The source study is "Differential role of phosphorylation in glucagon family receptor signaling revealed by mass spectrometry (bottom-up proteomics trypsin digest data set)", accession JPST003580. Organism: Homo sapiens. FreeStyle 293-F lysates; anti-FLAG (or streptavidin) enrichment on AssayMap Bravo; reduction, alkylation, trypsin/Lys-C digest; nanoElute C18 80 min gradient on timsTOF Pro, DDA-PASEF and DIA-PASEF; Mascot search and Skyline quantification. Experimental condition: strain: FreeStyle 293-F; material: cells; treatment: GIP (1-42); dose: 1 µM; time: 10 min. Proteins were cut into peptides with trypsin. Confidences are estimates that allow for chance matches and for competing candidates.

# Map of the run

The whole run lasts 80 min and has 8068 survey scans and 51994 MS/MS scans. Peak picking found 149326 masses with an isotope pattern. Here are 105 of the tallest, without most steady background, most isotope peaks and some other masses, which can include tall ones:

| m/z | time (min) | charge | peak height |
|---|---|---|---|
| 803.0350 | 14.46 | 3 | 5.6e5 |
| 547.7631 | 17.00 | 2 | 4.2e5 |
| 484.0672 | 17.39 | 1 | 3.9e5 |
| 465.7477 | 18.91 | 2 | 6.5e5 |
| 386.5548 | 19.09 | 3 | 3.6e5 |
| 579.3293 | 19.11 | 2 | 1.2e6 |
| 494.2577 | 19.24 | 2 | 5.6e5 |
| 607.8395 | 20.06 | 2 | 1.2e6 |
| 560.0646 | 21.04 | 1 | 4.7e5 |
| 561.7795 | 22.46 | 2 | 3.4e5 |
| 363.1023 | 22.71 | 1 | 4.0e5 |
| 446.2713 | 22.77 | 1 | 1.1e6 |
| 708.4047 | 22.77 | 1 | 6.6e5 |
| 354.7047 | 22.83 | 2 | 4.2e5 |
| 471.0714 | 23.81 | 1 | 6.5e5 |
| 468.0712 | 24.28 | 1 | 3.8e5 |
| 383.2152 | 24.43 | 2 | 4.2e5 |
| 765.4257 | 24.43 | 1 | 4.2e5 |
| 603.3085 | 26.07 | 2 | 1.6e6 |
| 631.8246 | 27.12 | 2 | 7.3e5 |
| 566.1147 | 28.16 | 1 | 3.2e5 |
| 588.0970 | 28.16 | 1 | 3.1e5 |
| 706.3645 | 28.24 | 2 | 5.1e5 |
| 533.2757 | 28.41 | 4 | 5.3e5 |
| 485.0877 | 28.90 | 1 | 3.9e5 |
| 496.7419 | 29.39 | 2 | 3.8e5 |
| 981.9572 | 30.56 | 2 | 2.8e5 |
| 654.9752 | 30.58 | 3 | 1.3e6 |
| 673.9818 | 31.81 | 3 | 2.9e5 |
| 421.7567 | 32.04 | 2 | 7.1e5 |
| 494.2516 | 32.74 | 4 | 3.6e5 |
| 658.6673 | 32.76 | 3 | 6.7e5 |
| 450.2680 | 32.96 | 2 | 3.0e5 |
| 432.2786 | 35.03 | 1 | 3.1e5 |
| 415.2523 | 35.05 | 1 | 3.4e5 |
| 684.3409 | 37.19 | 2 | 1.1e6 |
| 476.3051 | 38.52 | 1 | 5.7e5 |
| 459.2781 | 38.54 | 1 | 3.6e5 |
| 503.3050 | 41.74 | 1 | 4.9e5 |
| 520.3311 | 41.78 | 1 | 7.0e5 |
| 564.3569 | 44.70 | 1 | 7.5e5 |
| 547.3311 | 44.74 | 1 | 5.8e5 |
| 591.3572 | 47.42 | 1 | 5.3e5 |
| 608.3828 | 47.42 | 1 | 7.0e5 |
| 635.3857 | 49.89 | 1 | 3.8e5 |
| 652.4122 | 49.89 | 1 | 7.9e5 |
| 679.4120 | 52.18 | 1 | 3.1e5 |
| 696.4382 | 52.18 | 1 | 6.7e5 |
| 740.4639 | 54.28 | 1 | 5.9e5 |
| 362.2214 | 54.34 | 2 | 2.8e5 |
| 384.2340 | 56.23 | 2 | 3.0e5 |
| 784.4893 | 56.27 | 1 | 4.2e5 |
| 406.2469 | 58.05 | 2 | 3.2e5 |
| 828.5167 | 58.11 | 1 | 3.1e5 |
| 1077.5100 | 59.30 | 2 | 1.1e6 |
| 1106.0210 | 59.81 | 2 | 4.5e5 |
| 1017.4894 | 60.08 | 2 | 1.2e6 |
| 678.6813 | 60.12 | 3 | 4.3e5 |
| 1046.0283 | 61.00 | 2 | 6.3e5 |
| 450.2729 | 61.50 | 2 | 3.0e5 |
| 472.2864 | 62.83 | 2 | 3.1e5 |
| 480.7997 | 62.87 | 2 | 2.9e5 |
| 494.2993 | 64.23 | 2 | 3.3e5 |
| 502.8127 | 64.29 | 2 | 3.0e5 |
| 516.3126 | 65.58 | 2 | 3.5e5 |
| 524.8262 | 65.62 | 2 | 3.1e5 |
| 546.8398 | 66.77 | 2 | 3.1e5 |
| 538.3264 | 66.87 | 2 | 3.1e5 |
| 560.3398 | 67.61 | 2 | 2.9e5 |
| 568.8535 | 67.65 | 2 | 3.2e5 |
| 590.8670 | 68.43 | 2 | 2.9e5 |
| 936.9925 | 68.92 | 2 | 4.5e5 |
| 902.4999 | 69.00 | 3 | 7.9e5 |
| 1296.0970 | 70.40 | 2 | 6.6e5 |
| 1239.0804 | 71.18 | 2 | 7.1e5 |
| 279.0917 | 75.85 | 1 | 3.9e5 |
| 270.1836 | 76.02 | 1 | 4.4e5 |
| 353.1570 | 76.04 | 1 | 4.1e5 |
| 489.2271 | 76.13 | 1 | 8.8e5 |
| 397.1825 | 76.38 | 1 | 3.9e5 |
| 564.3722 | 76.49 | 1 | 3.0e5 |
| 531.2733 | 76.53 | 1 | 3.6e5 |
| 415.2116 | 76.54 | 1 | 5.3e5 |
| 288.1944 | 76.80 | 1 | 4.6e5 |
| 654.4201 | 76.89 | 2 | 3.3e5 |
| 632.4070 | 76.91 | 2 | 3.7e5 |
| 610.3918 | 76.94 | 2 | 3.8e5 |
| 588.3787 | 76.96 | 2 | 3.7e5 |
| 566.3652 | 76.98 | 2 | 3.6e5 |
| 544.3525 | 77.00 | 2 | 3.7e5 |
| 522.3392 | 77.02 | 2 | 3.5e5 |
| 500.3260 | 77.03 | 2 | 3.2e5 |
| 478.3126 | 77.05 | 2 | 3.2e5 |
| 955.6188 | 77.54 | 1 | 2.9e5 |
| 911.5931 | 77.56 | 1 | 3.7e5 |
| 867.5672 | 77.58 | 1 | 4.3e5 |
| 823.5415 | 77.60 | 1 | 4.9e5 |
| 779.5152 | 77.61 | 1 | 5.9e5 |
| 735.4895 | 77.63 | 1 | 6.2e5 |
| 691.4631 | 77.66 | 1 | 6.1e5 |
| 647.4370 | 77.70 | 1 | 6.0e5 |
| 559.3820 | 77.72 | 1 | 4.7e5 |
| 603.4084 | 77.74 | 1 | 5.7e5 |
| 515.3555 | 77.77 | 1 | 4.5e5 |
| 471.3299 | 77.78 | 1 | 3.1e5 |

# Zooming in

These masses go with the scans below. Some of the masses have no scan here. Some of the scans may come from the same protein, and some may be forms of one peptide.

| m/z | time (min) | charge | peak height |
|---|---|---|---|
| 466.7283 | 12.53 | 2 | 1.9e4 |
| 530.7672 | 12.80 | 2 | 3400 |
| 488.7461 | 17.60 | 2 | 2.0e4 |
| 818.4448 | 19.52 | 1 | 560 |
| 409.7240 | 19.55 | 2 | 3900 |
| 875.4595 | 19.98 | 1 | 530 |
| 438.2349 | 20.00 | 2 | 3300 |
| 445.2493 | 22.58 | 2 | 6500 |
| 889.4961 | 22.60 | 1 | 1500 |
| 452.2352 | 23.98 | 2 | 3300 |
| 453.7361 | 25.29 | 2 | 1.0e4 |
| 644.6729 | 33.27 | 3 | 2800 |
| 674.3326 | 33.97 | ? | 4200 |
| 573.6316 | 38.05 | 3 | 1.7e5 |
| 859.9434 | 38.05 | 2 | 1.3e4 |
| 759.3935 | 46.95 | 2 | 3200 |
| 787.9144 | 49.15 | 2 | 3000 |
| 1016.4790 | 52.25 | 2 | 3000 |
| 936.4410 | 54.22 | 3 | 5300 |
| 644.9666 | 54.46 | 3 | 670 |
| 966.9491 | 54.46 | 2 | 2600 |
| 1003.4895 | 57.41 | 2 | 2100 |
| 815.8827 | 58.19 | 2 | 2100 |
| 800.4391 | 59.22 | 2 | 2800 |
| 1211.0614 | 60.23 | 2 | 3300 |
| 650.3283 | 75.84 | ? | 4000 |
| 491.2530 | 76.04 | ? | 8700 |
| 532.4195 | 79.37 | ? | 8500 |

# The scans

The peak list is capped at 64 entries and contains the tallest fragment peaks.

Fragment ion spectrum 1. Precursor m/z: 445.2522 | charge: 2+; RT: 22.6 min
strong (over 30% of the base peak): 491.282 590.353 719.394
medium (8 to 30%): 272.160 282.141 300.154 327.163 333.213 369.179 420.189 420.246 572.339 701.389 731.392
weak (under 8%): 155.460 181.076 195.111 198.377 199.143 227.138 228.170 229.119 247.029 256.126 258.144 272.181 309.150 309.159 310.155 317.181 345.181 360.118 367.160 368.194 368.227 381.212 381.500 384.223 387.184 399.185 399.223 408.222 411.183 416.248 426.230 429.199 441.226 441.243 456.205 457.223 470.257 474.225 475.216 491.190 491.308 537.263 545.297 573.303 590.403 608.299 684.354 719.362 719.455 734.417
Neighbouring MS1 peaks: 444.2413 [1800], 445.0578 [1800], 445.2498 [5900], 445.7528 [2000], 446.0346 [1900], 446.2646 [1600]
What it could be:
- [Carbamidomethyl]-IEVASSVK - 0.80
Source protein: Sarcoplasmic/endoplasmic reticulum calcium ATPase 2 (ATP2A2, P16615), if the peptide is right
Fragment matches: 333.213 is y3; 420.246 is y4; 491.282 is y5; 590.353 is y6; 719.394 is y7; 300.154 is b2; 399.223 is b3; 470.257 is b4; 228.170 is y2-H2O; 572.339 is y6-H2O; 701.389 is y7-H2O; 282.141 is b2-H2O; 381.212 is b3-H2O; 272.160 is a2; 229.119 is EV internal; 258.144 is VAS internal; 387.184 is EVAS internal

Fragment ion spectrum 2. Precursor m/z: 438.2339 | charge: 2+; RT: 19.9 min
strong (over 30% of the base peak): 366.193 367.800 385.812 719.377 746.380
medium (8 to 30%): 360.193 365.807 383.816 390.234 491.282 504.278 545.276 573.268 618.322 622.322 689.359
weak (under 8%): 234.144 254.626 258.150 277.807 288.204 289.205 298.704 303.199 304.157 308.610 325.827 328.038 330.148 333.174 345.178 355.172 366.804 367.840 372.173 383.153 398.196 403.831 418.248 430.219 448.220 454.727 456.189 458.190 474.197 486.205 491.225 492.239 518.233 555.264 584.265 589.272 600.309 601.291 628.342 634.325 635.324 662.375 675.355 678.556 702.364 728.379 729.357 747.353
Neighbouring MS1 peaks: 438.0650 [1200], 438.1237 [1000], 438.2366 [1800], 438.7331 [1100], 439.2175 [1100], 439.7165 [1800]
What it could be:
- [Carbamidomethyl]-VPMTSGVK - 0.90
Source protein: Sarcoplasmic/endoplasmic reticulum calcium ATPase 2 (ATP2A2, P16615)
Fragment matches: 303.199 is y3; 390.234 is y4; 491.282 is y5; 622.322 is y6; 719.377 is y7; 360.193 is y7(2+); 573.268 is b5; 729.357 is b7; 555.264 is b5-H2O; 545.276 is a5; 330.148 is PMT internal; 345.178 is TSGV internal

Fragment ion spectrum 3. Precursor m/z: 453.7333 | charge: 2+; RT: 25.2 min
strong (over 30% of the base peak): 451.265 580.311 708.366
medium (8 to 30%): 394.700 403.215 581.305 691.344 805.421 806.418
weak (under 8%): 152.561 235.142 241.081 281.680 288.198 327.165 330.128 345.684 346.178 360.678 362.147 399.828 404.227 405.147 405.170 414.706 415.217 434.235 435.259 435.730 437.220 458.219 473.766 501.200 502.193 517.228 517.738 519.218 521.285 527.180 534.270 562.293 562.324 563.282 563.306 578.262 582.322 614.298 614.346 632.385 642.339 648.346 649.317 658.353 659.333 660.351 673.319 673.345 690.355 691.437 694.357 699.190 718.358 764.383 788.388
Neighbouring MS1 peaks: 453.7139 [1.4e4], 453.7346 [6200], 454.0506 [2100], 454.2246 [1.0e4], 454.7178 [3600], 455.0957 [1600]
What it could be:
- TPQEYLR - 0.99
Source protein: Gem-associated protein 2 (GEMIN2, O14893)
Fragment matches: 288.198 is y2; 451.265 is y3; 580.311 is y4; 708.366 is y5; 805.421 is y6; 403.215 is y6(2+); 327.165 is b3; 434.235 is y3-NH3; 562.293 is y4-H2O; 563.282 is y4-NH3; 690.355 is y5-H2O; 691.344 is y5-NH3; 345.684 is y5-H2O(2+); 346.178 is y5-NH3(2+); 788.388 is y6-NH3; 394.700 is y6-NH3(2+)

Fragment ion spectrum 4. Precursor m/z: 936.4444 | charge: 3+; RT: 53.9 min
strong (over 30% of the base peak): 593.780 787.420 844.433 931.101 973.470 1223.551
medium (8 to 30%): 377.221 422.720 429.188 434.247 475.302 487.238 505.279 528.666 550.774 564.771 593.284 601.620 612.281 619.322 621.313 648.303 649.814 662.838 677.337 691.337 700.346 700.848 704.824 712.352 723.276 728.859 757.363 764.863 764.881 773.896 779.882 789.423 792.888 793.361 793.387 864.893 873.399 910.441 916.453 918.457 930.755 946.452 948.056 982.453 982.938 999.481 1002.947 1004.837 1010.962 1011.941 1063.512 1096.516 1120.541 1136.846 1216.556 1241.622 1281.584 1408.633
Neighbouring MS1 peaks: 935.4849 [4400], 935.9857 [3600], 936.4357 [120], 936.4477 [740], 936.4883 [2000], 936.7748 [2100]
What it could be:
- AYHEQLSVAE[Carbamidomethyl]ITNAC[Carbamidomethyl]FEPANQMVK - 0.30
- AYH[Carbamidomethyl]EQLSVAEITNAC[Carbamidomethyl]FEPANQMVK - 0.15
- [Carbamidomethyl]-AYHEQLSVAEITNAC[Carbamidomethyl]FEPANQMVK - 0.05
Source protein: Tubulin alpha-1A chain (TUBA1A, Q71U36) (or a close relative), if the peptide is right
Fragment matches (best match): 377.221 is y3; 505.279 is y4; 619.322 is y5; 787.420 is y7; 916.453 is y8; 1063.512 is y9; 1223.551 is y10; 612.281 is y10(2+); 1408.633 is y12; 704.824 is y12(2+); 999.481 is b9; 593.284 is b10(2+); 649.814 is b11(2+); 700.346 is b12(2+); 757.363 is b13(2+); 792.888 is b14(2+); 946.452 is b16(2+); 1010.962 is b17(2+); 1281.584 is b22(2+); 910.441 is b8-H2O; 982.453 is b9-NH3; 691.337 is b12-H2O(2+); 930.755 is parent-NH3(3+); 700.848 is b12(2+) 13C; 793.387 is b14(2+) 13C

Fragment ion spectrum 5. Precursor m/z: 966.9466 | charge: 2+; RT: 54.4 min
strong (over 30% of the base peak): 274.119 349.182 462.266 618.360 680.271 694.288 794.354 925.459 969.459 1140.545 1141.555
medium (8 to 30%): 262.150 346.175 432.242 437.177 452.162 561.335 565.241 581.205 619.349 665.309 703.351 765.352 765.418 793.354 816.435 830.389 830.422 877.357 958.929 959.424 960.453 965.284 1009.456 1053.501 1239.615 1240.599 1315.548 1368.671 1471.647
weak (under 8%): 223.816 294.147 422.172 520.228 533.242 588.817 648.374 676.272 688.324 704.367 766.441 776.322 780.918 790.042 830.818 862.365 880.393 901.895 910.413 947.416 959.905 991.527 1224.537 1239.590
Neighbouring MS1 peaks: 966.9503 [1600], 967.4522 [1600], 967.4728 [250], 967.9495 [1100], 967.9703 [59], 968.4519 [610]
What it could be:
- IC[Carbamidomethyl]YQEVSQC[Carbamidomethyl]FGVLSSR - 0.99
Source protein: DNA damage-binding protein 1 (DDB1, Q16531)
Fragment matches: 262.150 is y2; 349.182 is y3; 462.266 is y4; 561.335 is y5; 618.360 is y6; 765.418 is y7; 925.459 is y8; 1053.501 is y9; 1140.545 is y10; 1239.615 is y11; 1368.671 is y12; 830.389 is y14(2+); 910.413 is y15(2+); 274.119 is b2; 437.177 is b3; 565.241 is b4; 694.288 is b5; 793.354 is b6; 880.393 is b7; 1315.548 is b10; 1471.647 is b12; 901.895 is y15-NH3(2+); 676.272 is b5-H2O; 776.322 is b6-NH3; 862.365 is b7-H2O; 452.162 is C[Carbamidomethyl]YQ internal; 581.205 is C[Carbamidomethyl]YQE internal; 1141.555 is y10 13C

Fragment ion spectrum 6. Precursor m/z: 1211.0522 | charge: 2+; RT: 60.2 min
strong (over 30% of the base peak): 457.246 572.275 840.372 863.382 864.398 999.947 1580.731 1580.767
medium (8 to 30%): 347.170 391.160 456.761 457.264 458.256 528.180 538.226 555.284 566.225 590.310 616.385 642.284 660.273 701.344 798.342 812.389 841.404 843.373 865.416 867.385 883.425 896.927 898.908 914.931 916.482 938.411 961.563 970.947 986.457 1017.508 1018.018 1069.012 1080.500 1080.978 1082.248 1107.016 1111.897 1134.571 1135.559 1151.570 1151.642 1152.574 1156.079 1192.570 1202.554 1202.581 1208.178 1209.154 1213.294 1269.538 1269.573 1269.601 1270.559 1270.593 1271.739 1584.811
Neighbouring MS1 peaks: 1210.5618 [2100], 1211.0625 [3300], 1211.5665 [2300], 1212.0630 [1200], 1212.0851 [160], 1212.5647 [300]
What it could be:
- FLYGC[Carbamidomethyl]QAPTIC[Carbamidomethyl]FVYQ[Deamidated]DPQGR - 0.55
- FLYGC[Carbamidomethyl]QAPTIC[Carbamidomethyl]FVYQDPQGR picked at isotope +1 - 0.10
Source protein: DNA damage-binding protein 1 (DDB1, Q16531), if the peptide is right
Fragment matches (best match): 457.246 is y4; 572.275 is y5; 864.398 is y7; 1270.559 is y10; 970.947 is y16(2+); 1080.978 is y18(2+); 840.372 is b7; 1151.570 is b10; 1202.554 is parent-NH3(2+); 1152.574 is b10 13C

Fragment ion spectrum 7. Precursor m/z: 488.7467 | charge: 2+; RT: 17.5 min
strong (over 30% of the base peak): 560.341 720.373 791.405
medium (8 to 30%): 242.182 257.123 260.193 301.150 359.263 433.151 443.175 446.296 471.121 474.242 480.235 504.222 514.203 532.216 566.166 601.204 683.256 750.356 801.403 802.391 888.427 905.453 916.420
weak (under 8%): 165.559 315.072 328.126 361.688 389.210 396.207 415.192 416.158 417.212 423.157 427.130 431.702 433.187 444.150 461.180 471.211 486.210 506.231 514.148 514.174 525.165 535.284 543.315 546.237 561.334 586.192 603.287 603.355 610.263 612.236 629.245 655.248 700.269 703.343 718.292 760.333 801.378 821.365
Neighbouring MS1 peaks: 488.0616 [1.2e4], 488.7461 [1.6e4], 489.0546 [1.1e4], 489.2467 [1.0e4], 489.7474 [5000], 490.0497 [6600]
What it could be:
- ANAC[Carbamidomethyl]NSVIK - 0.99
Source protein: Sarcoplasmic/endoplasmic reticulum calcium ATPase 2 (ATP2A2, P16615)
Fragment matches: 260.193 is y2; 359.263 is y3; 446.296 is y4; 560.341 is y5; 720.373 is y6; 791.405 is y7; 396.207 is y7(2+); 905.453 is y8; 257.123 is b3; 543.315 is y5-NH3; 703.343 is y6-NH3; 888.427 is y8-NH3; 514.174 is b5-NH3; 601.204 is b6-NH3; 700.269 is b7-NH3; 480.235 is parent-NH3(2+); 301.150 is NSV internal; 433.151 is AC[Carbamidomethyl]NS internal; 461.180 is C[Carbamidomethyl]NSV internal

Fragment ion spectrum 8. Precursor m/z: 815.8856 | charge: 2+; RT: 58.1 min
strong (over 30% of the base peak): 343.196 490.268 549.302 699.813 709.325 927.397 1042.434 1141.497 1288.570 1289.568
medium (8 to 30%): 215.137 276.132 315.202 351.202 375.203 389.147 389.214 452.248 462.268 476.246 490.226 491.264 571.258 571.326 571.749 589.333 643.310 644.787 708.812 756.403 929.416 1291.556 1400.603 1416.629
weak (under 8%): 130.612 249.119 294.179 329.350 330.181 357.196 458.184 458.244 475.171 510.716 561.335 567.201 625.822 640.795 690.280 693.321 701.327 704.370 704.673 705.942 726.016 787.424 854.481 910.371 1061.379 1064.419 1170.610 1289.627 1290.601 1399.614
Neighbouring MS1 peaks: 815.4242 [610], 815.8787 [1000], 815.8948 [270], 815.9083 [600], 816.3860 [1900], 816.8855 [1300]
What it could be:
- TIQFVDW[Dioxidation]C[Carbamidomethyl]PTGFK - 0.90
Source protein: Tubulin alpha-1A chain (TUBA1A, Q71U36) (or a close relative)
Fragment matches: 294.179 is y2; 351.202 is y3; 452.248 is y4; 549.302 is y5; 709.325 is y6; 927.397 is y7; 1042.434 is y8; 1141.497 is y9; 571.258 is y9(2+); 1288.570 is y10; 644.787 is y10(2+); 1416.629 is y11; 708.812 is y11(2+); 215.137 is b2; 343.196 is b3; 490.268 is b4; 589.333 is b5; 704.370 is b6; 910.371 is y7-NH3; 1399.614 is y11-NH3; 699.813 is y11-H2O(2+); 571.326 is b5-H2O; 315.202 is a3; 462.268 is a4; 561.335 is a5; 276.132 is QF internal; 375.203 is QFV internal; 490.226 is QFVD internal; 1289.568 is y10 13C

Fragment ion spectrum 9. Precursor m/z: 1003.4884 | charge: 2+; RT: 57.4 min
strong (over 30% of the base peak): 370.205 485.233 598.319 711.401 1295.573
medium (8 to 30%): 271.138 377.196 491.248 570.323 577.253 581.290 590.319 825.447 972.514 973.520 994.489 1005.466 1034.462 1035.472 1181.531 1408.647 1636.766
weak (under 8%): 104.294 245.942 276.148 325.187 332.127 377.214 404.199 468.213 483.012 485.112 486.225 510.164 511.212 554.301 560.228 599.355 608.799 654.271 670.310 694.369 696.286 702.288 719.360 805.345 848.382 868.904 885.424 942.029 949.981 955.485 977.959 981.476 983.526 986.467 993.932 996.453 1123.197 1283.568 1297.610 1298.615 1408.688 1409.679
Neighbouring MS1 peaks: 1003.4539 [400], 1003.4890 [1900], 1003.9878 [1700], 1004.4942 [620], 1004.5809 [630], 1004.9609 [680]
What it could be:
- [Carbamidomethyl]-VNVDIINFGEEEVNTEK - 0.75
Source protein: 26S proteasome non-ATPase regulatory subunit 4 (PSMD4, P55036) (or a close relative), if the peptide is right
Fragment matches: 377.196 is y3; 491.248 is y4; 590.319 is y5; 719.360 is y6; 1034.462 is y9; 1181.531 is y10; 1295.573 is y11; 1408.647 is y12; 1636.766 is y14; 271.138 is b2; 370.205 is b3; 485.233 is b4; 598.319 is b5; 711.401 is b6; 825.447 is b7; 972.514 is b8; 468.213 is b4-NH3; 581.290 is b5-NH3; 694.369 is b6-NH3; 955.485 is b8-NH3; 570.323 is a5; 994.489 is parent-H2O(2+); 973.520 is b8 13C; 1035.472 is y9 13C

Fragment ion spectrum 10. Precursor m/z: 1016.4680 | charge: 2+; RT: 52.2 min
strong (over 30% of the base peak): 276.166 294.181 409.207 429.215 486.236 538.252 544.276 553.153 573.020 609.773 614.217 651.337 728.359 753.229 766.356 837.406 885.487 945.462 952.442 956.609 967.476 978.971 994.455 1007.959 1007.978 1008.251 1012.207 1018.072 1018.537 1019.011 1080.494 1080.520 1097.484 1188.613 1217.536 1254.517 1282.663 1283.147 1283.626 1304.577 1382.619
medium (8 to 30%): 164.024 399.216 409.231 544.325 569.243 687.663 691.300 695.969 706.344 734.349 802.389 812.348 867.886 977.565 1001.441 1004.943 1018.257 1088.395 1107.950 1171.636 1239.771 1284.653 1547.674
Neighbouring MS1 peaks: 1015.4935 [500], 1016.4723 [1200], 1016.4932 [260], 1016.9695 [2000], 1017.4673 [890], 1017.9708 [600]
What it could be:
- [Carbamidomethyl]-IEWLESHQDADIEDFK - 0.60
- IE[Carbamidomethyl]WLESHQDADIEDFK - 0.05
Source protein: Endoplasmic reticulum chaperone BiP (HSPA5, P11021), if the peptide is right
Fragment matches (best match): 294.181 is y2; 409.207 is y3; 538.252 is y4; 651.337 is y5; 766.356 is y6; 837.406 is y7; 1080.494 is y9; 1217.536 is y10; 1304.577 is y11; 486.236 is b3; 728.359 is b5; 952.442 is b7; 1080.520 is b8; 691.300 is b11(2+); 1007.959 is parent-NH3(2+); 429.215 is EWL internal

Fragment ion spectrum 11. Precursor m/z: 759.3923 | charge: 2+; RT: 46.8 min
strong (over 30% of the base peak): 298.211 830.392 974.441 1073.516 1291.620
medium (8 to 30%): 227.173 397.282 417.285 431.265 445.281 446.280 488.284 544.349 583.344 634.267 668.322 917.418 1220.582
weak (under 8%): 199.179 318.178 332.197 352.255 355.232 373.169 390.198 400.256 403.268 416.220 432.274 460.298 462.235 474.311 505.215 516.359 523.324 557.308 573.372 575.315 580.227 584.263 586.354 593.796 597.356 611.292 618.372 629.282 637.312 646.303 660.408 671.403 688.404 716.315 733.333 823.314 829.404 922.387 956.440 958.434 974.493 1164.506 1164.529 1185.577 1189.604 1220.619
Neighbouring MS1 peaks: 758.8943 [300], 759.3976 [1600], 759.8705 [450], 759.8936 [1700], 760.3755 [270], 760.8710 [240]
What it could be:
- IIAFVGSPVEDNEK - 0.99
Source protein: 26S proteasome non-ATPase regulatory subunit 4 (PSMD4, P55036)
Fragment matches: 390.198 is y3; 634.267 is y5; 733.333 is y6; 830.392 is y7; 917.418 is y8; 974.441 is y9; 1073.516 is y10; 1220.582 is y11; 1291.620 is y12; 646.303 is y12(2+); 227.173 is b2; 298.211 is b3; 445.281 is b4; 544.349 is b5; 688.404 is b7; 373.169 is y3-NH3; 716.315 is y6-NH3; 956.440 is y9-H2O; 637.312 is y12-H2O(2+); 199.179 is a2; 417.285 is a4; 660.408 is a7; 318.178 is AFV internal; 332.197 is IAF internal; 431.265 is IAFV internal

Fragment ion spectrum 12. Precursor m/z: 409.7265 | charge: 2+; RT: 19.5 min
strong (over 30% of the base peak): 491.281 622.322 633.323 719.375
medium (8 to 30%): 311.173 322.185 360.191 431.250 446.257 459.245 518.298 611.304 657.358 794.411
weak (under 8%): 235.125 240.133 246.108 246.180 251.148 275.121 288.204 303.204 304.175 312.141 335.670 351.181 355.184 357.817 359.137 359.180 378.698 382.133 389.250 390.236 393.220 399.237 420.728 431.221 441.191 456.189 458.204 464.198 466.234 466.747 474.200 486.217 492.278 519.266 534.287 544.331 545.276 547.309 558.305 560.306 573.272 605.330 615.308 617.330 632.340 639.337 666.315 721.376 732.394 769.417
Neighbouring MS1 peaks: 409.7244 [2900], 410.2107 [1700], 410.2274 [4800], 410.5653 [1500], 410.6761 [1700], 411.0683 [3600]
Against scan 2, the neutral mass is about 57.01 Da lighter. Recurring here: scan 2's y3, y4, y5, y6, y7 and y7(2+).
What it could be:
- VPMTSGVK - 0.99
Source protein: Sarcoplasmic/endoplasmic reticulum calcium ATPase 2 (ATP2A2, P16615)
Fragment matches: 246.180 is y2; 303.204 is y3; 390.236 is y4; 491.281 is y5; 622.322 is y6; 719.375 is y7; 360.191 is y7(2+); 573.272 is b6; 351.181 is y7-H2O(2+); 545.276 is a6; 246.108 is TSG internal; 474.200 is PMTSG internal

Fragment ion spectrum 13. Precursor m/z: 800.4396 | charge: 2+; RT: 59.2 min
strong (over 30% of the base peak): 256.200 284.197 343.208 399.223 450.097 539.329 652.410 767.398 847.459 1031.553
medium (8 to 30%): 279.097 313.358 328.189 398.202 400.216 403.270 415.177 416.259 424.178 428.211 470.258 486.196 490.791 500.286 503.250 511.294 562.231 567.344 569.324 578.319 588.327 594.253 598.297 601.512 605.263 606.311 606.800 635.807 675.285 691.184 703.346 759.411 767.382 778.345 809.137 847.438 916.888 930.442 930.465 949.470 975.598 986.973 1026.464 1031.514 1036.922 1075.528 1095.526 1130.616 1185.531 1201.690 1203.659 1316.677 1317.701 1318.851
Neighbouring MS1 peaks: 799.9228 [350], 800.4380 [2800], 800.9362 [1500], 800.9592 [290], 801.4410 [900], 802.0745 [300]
What it could be:
- [Carbamidomethyl]-LLDAVDTYIPVPAR - 0.70
Source protein: Elongation factor Tu, mitochondrial (TUFM, P49411), if the peptide is right
Fragment matches: 343.208 is y3; 539.329 is y5; 652.410 is y6; 1031.553 is y9; 1130.616 is y10; 1316.677 is y12; 284.197 is b2; 399.223 is b3; 470.258 is b4; 569.324 is b5; 767.398 is b7-H2O; 930.465 is b8-H2O; 256.200 is a2

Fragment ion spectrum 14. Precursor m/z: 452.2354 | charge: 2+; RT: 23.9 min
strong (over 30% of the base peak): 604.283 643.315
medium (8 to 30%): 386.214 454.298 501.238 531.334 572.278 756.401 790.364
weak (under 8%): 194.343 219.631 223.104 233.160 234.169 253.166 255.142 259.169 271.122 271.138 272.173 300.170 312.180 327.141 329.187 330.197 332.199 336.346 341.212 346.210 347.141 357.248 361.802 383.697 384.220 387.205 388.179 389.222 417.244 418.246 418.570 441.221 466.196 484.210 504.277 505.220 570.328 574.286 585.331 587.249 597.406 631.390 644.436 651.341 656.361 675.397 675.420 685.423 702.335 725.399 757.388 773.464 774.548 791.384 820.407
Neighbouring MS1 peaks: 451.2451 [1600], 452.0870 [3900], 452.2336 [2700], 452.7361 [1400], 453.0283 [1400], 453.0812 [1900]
What it could be:
- FIAADGGPR - 0.99
Source protein: Sarcoplasmic/endoplasmic reticulum calcium ATPase 2 (ATP2A2, P16615)
Fragment matches: 272.173 is y2; 329.187 is y3; 386.214 is y4; 501.238 is y5; 572.278 is y6; 643.315 is y7; 756.401 is y8; 332.199 is b3; 255.142 is y2-NH3; 484.210 is y5-NH3; 233.160 is a2

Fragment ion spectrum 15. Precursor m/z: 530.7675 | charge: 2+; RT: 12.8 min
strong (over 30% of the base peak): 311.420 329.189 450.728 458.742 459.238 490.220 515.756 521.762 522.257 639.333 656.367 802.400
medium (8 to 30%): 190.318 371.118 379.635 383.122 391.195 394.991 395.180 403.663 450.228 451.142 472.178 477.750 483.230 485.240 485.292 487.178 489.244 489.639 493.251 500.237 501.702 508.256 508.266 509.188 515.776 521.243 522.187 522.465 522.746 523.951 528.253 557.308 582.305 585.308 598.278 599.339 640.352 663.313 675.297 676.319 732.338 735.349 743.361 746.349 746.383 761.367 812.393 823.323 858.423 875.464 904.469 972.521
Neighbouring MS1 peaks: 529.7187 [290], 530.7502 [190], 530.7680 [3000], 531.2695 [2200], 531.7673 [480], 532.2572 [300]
What it could be:
- [Carbamidomethyl]-SPYGGGRPGR - 0.85
Source protein: Small ribosomal subunit protein uS4 (RPS9, P46781)
Fragment matches: 329.189 is y3; 485.292 is y4; 599.339 is y6; 656.367 is y7; 458.742 is y9(2+); 732.338 is b7; 582.305 is y6-NH3; 639.333 is y7-NH3; 802.400 is y8-NH3; 450.228 is y9-NH3(2+); 521.762 is parent-H2O(2+); 522.257 is parent-NH3(2+)

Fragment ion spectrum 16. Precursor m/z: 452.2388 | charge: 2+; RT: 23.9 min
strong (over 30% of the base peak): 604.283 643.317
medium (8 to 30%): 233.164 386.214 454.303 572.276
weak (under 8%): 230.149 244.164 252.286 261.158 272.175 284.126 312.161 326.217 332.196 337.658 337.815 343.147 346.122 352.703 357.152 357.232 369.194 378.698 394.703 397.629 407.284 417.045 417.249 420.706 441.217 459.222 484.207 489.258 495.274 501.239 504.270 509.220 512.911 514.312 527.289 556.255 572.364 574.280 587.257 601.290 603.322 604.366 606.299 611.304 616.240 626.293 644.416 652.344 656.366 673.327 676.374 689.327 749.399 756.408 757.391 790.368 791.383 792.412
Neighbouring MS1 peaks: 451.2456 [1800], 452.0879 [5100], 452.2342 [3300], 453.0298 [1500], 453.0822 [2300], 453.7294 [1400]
Same precursor as scan 14 and at about the same time. Recurring here: that scan's b3, y2, y4, y5, y6, y7 and y8.
What it could be:
- FIAADGGPR - 0.99
Source protein: Sarcoplasmic/endoplasmic reticulum calcium ATPase 2 (ATP2A2, P16615)
Fragment matches: 272.175 is y2; 386.214 is y4; 501.239 is y5; 572.276 is y6; 643.317 is y7; 756.408 is y8; 378.698 is y8(2+); 261.158 is b2; 332.196 is b3; 312.161 is y3-NH3; 369.194 is y4-NH3; 484.207 is y5-NH3; 626.293 is y7-NH3; 233.164 is a2

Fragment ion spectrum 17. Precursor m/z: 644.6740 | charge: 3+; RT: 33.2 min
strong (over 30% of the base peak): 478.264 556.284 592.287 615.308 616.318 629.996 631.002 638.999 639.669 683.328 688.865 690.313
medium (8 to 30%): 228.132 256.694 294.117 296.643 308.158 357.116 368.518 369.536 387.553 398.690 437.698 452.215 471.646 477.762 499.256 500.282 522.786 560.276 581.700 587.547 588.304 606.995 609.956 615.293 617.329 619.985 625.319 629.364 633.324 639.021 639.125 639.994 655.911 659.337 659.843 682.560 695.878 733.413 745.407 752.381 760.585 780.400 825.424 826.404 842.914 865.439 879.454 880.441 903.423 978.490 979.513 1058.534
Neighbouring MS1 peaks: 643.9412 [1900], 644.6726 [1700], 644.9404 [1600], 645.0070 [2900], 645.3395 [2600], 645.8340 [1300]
What it could be:
- [Carbamidomethyl]-RNLDIERPTYTNLNR - 0.30
- RNLD[Carbamidomethyl]IERPTYTNLNR - 0.10
Source protein: Tubulin alpha-1A chain (TUBA1A, Q71U36) (or a close relative), if the peptide is right
Fragment matches (best match): 617.329 is y5; 780.400 is y6; 978.490 is y8; 688.865 is y11(2+); 556.284 is b4; 477.762 is b7(2+); 879.454 is b14(2+); 499.256 is y4-NH3; 638.999 is parent-NH3(3+)

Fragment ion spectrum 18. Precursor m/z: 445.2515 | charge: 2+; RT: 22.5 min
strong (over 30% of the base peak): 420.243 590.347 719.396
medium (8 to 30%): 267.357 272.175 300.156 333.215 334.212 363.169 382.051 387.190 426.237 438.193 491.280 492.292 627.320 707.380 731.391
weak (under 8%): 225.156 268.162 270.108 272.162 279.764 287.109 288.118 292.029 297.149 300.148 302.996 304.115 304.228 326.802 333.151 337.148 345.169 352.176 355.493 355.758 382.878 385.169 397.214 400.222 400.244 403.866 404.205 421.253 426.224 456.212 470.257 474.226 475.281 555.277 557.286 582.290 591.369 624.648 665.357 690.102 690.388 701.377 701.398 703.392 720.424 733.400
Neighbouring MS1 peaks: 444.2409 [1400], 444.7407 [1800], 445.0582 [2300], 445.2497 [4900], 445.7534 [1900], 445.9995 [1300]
What it could be:
- [Carbamidomethyl]-IEVASSVK - 0.85
Source protein: Sarcoplasmic/endoplasmic reticulum calcium ATPase 2 (ATP2A2, P16615)
Fragment matches: 333.215 is y3; 420.243 is y4; 491.280 is y5; 590.347 is y6; 719.396 is y7; 300.156 is b2; 470.257 is b4; 557.286 is b5; 701.377 is y7-H2O; 272.162 is a2

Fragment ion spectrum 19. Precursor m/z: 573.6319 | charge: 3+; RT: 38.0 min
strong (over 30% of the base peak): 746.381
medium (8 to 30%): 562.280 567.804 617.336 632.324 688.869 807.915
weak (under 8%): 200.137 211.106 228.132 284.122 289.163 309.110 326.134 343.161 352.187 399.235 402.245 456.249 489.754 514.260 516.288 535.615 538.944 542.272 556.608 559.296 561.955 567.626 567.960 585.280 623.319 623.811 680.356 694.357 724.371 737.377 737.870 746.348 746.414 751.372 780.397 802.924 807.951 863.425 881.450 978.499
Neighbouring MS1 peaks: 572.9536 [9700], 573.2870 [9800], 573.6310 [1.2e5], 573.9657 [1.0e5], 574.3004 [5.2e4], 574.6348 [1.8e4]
What it could be:
- NLDIERPTYTNLNR - 0.99
Source protein: Tubulin alpha-1A chain (TUBA1A, Q71U36) (or a close relative)
Fragment matches: 289.163 is y2; 402.245 is y3; 516.288 is y4; 617.336 is y5; 780.397 is y6; 881.450 is y7; 978.499 is y8; 489.754 is y8(2+); 567.804 is y9(2+); 632.324 is y10(2+); 688.869 is y11(2+); 746.381 is y12(2+); 802.924 is y13(2+); 535.615 is y13(3+); 228.132 is b2; 343.161 is b3; 456.249 is b4; 559.296 is y9-NH3(2+); 623.319 is y10-H2O(2+); 623.811 is y10-NH3(2+); 680.356 is y11-NH3(2+); 737.377 is y12-H2O(2+); 737.870 is y12-NH3(2+); 211.106 is b2-NH3; 326.134 is b3-NH3; 200.137 is a2; 567.626 is parent-H2O(3+); 567.960 is parent-NH3(3+); 399.235 is IER internal; 514.260 is DIER internal

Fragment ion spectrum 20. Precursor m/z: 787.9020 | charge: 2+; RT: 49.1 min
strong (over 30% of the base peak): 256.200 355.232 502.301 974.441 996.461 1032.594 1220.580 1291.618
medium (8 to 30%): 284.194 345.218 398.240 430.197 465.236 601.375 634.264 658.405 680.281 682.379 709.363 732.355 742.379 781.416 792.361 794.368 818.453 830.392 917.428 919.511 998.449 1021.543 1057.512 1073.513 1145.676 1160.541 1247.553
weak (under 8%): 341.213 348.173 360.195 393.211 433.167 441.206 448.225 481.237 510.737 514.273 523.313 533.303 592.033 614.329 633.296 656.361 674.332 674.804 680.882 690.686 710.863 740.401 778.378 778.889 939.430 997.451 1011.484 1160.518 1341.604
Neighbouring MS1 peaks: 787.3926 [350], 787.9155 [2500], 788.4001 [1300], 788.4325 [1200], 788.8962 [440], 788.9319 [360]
Relative to scan 11, the neutral mass is about 57.02 Da heavier. Recurring here: that scan's y5, y7, y8, y9, y10, y11 and y12. Shifted by that mass: scan 11's b2 to 284.194, b3 to 355.232, b4 to 502.301, b5 to 601.375.
What it could be:
- [Carbamidomethyl]-IIAFVGSPVEDNEK - 0.75
Source protein: 26S proteasome non-ATPase regulatory subunit 4 (PSMD4, P55036), if the peptide is right
Fragment matches: 634.264 is y5; 830.392 is y7; 917.428 is y8; 974.441 is y9; 1073.513 is y10; 1220.580 is y11; 1291.618 is y12; 284.194 is b2; 355.232 is b3; 502.301 is b4; 601.375 is b5; 658.405 is b6; 256.200 is a2; 778.889 is parent-H2O(2+)

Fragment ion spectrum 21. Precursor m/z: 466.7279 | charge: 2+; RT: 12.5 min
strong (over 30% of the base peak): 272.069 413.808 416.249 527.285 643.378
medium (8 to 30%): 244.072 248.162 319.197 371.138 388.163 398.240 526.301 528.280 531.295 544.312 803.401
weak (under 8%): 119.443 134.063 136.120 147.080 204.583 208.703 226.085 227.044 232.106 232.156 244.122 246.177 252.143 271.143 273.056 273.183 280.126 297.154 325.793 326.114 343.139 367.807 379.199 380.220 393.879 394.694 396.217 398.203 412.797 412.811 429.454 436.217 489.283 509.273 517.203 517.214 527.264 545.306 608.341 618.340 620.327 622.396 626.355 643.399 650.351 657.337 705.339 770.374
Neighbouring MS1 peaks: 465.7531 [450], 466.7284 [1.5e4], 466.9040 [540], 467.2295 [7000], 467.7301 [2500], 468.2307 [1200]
What it could be:
- EC[Carbamidomethyl]VQPATK - 0.99
Source protein: Sarcoplasmic/endoplasmic reticulum calcium ATPase 2 (ATP2A2, P16615)
Fragment matches: 248.162 is y2; 319.197 is y3; 416.249 is y4; 544.312 is y5; 643.378 is y6; 803.401 is y7; 517.203 is b4; 398.240 is y4-H2O; 526.301 is y5-H2O; 527.285 is y5-NH3; 626.355 is y6-NH3; 272.069 is b2-H2O; 371.138 is b3-H2O; 297.154 is QPA internal; 388.163 is C[Carbamidomethyl]VQ internal; 398.203 is QPAT internal

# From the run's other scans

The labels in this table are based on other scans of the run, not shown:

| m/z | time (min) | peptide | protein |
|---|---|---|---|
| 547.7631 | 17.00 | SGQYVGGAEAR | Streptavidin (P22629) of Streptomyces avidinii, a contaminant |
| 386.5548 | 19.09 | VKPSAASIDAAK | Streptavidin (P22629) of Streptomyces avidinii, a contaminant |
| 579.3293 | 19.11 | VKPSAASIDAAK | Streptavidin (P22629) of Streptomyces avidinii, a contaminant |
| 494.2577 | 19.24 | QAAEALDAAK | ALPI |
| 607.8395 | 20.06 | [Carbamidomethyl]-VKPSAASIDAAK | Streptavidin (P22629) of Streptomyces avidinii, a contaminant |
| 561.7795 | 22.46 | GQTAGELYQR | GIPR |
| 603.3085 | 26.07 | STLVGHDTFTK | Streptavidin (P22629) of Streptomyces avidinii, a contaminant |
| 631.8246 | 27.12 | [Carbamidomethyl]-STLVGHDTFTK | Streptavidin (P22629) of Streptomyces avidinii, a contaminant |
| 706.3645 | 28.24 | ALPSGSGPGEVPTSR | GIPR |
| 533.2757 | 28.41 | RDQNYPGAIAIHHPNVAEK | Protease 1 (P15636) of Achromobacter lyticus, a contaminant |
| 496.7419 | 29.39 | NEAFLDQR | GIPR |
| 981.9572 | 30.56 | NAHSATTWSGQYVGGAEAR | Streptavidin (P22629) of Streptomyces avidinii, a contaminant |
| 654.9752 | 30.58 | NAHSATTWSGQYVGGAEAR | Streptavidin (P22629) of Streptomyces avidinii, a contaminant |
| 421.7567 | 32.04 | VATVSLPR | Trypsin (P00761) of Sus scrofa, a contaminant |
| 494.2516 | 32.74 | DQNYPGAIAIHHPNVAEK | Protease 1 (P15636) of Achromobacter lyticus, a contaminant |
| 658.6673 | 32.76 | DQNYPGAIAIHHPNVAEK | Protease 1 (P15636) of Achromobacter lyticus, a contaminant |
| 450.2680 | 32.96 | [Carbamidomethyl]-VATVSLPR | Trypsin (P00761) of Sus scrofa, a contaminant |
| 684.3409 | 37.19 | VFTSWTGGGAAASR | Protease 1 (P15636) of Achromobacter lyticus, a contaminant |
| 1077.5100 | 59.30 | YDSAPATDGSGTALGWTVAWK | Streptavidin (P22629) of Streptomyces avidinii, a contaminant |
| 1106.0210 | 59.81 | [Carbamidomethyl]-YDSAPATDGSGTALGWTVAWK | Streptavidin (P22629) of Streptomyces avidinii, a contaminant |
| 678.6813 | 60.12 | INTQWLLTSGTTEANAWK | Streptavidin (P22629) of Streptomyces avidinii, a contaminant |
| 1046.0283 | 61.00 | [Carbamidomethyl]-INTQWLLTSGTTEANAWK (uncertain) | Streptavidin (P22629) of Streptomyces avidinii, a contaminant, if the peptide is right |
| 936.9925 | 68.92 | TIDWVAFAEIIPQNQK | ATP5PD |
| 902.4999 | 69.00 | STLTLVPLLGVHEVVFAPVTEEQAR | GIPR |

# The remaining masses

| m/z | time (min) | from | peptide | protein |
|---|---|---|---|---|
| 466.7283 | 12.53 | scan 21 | EC[Carbamidomethyl]VQPATK | ATP2A2 |
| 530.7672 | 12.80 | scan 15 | [Carbamidomethyl]-SPYGGGRPGR | RPS9 |
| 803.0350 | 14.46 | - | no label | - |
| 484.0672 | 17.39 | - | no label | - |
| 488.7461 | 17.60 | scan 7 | ANAC[Carbamidomethyl]NSVIK | ATP2A2 |
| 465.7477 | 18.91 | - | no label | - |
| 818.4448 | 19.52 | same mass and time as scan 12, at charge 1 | VPMTSGVK | ATP2A2 |
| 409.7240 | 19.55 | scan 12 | VPMTSGVK | ATP2A2 |
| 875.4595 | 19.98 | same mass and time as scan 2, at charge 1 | [Carbamidomethyl]-VPMTSGVK | ATP2A2 |
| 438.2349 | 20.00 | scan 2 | [Carbamidomethyl]-VPMTSGVK | ATP2A2 |
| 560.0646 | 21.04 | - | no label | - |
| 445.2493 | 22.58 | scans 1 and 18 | [Carbamidomethyl]-IEVASSVK | ATP2A2 |
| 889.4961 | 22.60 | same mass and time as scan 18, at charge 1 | [Carbamidomethyl]-IEVASSVK | ATP2A2 |
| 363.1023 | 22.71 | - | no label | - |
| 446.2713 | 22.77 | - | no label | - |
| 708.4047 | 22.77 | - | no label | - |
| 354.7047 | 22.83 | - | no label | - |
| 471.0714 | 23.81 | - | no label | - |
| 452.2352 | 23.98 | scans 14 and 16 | FIAADGGPR | ATP2A2 |
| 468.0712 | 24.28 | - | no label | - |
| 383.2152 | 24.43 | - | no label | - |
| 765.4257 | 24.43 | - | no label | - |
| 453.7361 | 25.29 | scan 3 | TPQEYLR | GEMIN2 |
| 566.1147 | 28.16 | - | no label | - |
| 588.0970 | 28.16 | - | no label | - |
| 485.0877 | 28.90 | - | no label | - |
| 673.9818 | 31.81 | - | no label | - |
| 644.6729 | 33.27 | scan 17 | [Carbamidomethyl]-RNLDIERPTYTNLNR (only a guess) | TUBA1A (or a close relative), if the peptide is right |
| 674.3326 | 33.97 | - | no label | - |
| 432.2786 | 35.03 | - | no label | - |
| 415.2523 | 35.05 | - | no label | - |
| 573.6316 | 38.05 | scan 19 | NLDIERPTYTNLNR | TUBA1A (or a close relative) |
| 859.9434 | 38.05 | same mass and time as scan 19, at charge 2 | NLDIERPTYTNLNR | TUBA1A (or a close relative) |
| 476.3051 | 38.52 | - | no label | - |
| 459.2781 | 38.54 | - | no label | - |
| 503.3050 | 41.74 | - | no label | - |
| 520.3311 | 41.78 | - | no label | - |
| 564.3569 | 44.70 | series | likely an ethoxylated polymer, in a series with steps of C2H4O | - |
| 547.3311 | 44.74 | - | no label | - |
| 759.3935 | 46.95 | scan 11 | IIAFVGSPVEDNEK | PSMD4 |
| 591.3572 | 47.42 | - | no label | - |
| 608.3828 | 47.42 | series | likely an ethoxylated polymer, in a series with steps of C2H4O | - |
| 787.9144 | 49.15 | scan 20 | [Carbamidomethyl]-IIAFVGSPVEDNEK (uncertain) | PSMD4, if the peptide is right |
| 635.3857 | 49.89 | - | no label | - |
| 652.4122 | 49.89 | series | likely an ethoxylated polymer, in a series with steps of C2H4O | - |
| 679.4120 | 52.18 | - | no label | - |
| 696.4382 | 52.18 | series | likely an ethoxylated polymer, in a series with steps of C2H4O | - |
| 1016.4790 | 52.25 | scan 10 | [Carbamidomethyl]-IEWLESHQDADIEDFK (uncertain) | HSPA5, if the peptide is right |
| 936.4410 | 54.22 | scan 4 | AYHEQLSVAE[Carbamidomethyl]ITNAC[Carbamidomethyl]FEPANQMVK (only a guess) | TUBA1A (or a close relative), if the peptide is right |
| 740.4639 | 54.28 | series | likely an ethoxylated polymer, in a series with steps of C2H4O | - |
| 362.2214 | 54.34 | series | likely an ethoxylated polymer, in a series with steps of C2H4O | - |
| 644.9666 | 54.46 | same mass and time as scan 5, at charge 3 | IC[Carbamidomethyl]YQEVSQC[Carbamidomethyl]FGVLSSR | DDB1 |
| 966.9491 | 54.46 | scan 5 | IC[Carbamidomethyl]YQEVSQC[Carbamidomethyl]FGVLSSR | DDB1 |
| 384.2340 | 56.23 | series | likely an ethoxylated polymer, in a series with steps of C2H4O | - |
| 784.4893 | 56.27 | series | likely an ethoxylated polymer, in a series with steps of C2H4O | - |
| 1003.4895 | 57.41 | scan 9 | [Carbamidomethyl]-VNVDIINFGEEEVNTEK (uncertain) | PSMD4 (or a close relative), if the peptide is right |
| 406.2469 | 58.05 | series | likely an ethoxylated polymer, in a series with steps of C2H4O | - |
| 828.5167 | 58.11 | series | likely an ethoxylated polymer, in a series with steps of C2H4O | - |
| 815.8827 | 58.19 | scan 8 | TIQFVDW[Dioxidation]C[Carbamidomethyl]PTGFK | TUBA1A (or a close relative) |
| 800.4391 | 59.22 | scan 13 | [Carbamidomethyl]-LLDAVDTYIPVPAR (uncertain) | TUFM, if the peptide is right |
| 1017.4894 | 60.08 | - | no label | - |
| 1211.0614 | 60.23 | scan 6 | FLYGC[Carbamidomethyl]QAPTIC[Carbamidomethyl]FVYQ[Deamidated]DPQGR (uncertain) | DDB1, if the peptide is right |
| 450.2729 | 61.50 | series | likely an ethoxylated polymer, in a series with steps of C2H4O | - |
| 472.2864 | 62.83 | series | likely an ethoxylated polymer, in a series with steps of C2H4O | - |
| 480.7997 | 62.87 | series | likely an ethoxylated polymer, in a series with steps of C2H4O | - |
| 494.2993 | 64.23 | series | likely an ethoxylated polymer, in a series with steps of C2H4O | - |
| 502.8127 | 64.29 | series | likely an ethoxylated polymer, in a series with steps of C2H4O | - |
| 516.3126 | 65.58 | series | likely an ethoxylated polymer, in a series with steps of C2H4O | - |
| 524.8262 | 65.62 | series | likely an ethoxylated polymer, in a series with steps of C2H4O | - |
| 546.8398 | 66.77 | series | likely an ethoxylated polymer, in a series with steps of C2H4O | - |
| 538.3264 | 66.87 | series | likely an ethoxylated polymer, in a series with steps of C2H4O | - |
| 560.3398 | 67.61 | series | likely an ethoxylated polymer, in a series with steps of C2H4O | - |
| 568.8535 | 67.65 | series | likely an ethoxylated polymer, in a series with steps of C2H4O | - |
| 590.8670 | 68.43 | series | likely an ethoxylated polymer, in a series with steps of C2H4O | - |
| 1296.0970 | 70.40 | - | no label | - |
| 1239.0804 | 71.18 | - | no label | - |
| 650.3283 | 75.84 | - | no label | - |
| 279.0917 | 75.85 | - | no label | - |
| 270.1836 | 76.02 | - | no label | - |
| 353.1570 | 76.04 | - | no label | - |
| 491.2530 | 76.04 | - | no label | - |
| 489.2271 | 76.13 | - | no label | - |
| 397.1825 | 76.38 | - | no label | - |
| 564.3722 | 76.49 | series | likely an ethoxylated polymer, in a series with steps of C2H4O | - |
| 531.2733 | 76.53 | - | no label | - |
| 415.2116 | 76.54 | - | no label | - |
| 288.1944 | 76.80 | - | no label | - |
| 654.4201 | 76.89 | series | likely an ethoxylated polymer, in a series with steps of C2H4O | - |
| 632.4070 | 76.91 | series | likely an ethoxylated polymer, in a series with steps of C2H4O | - |
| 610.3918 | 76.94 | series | likely an ethoxylated polymer, in a series with steps of C2H4O | - |
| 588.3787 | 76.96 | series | likely an ethoxylated polymer, in a series with steps of C2H4O | - |
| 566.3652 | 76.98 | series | likely an ethoxylated polymer, in a series with steps of C2H4O | - |
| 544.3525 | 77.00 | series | likely an ethoxylated polymer, in a series with steps of C2H4O | - |
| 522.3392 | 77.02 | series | likely an ethoxylated polymer, in a series with steps of C2H4O | - |
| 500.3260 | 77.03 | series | likely an ethoxylated polymer, in a series with steps of C2H4O | - |
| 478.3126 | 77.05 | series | likely an ethoxylated polymer, in a series with steps of C2H4O | - |
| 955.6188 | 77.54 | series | likely an ethoxylated polymer, in a series with steps of C2H4O | - |
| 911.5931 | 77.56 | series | likely an ethoxylated polymer, in a series with steps of C2H4O | - |
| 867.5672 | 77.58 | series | likely an ethoxylated polymer, in a series with steps of C2H4O | - |
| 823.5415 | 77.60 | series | likely an ethoxylated polymer, in a series with steps of C2H4O | - |
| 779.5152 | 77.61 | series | likely an ethoxylated polymer, in a series with steps of C2H4O | - |
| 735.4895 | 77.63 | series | likely an ethoxylated polymer, in a series with steps of C2H4O | - |
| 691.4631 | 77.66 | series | likely an ethoxylated polymer, in a series with steps of C2H4O | - |
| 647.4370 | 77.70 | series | likely an ethoxylated polymer, in a series with steps of C2H4O | - |
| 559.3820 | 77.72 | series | likely an ethoxylated polymer, in a series with steps of C2H4O | - |
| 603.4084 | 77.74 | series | likely an ethoxylated polymer, in a series with steps of C2H4O | - |
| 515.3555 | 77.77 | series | likely an ethoxylated polymer, in a series with steps of C2H4O | - |
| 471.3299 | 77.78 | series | likely an ethoxylated polymer, in a series with steps of C2H4O | - |
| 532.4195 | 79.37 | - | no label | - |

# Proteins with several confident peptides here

- Scans 2, 7, 12, 14, 16, 18 and 21: 5 peptides of Sarcoplasmic/endoplasmic reticulum calcium ATPase 2 (ATP2A2, P16615). These scans cover residues 468-476, 534-541, 604-611, 855-863 and 996-1003 of its 1042 residues. Scan 1 may belong here too.
- Scans 8 and 19: 2 peptides of Tubulin alpha-1A chain (TUBA1A, Q71U36). These scans cover residues 216-229 and 340-352 of its 451 residues. Each could also come from a close relative. Scans 4 and 17 may belong here too.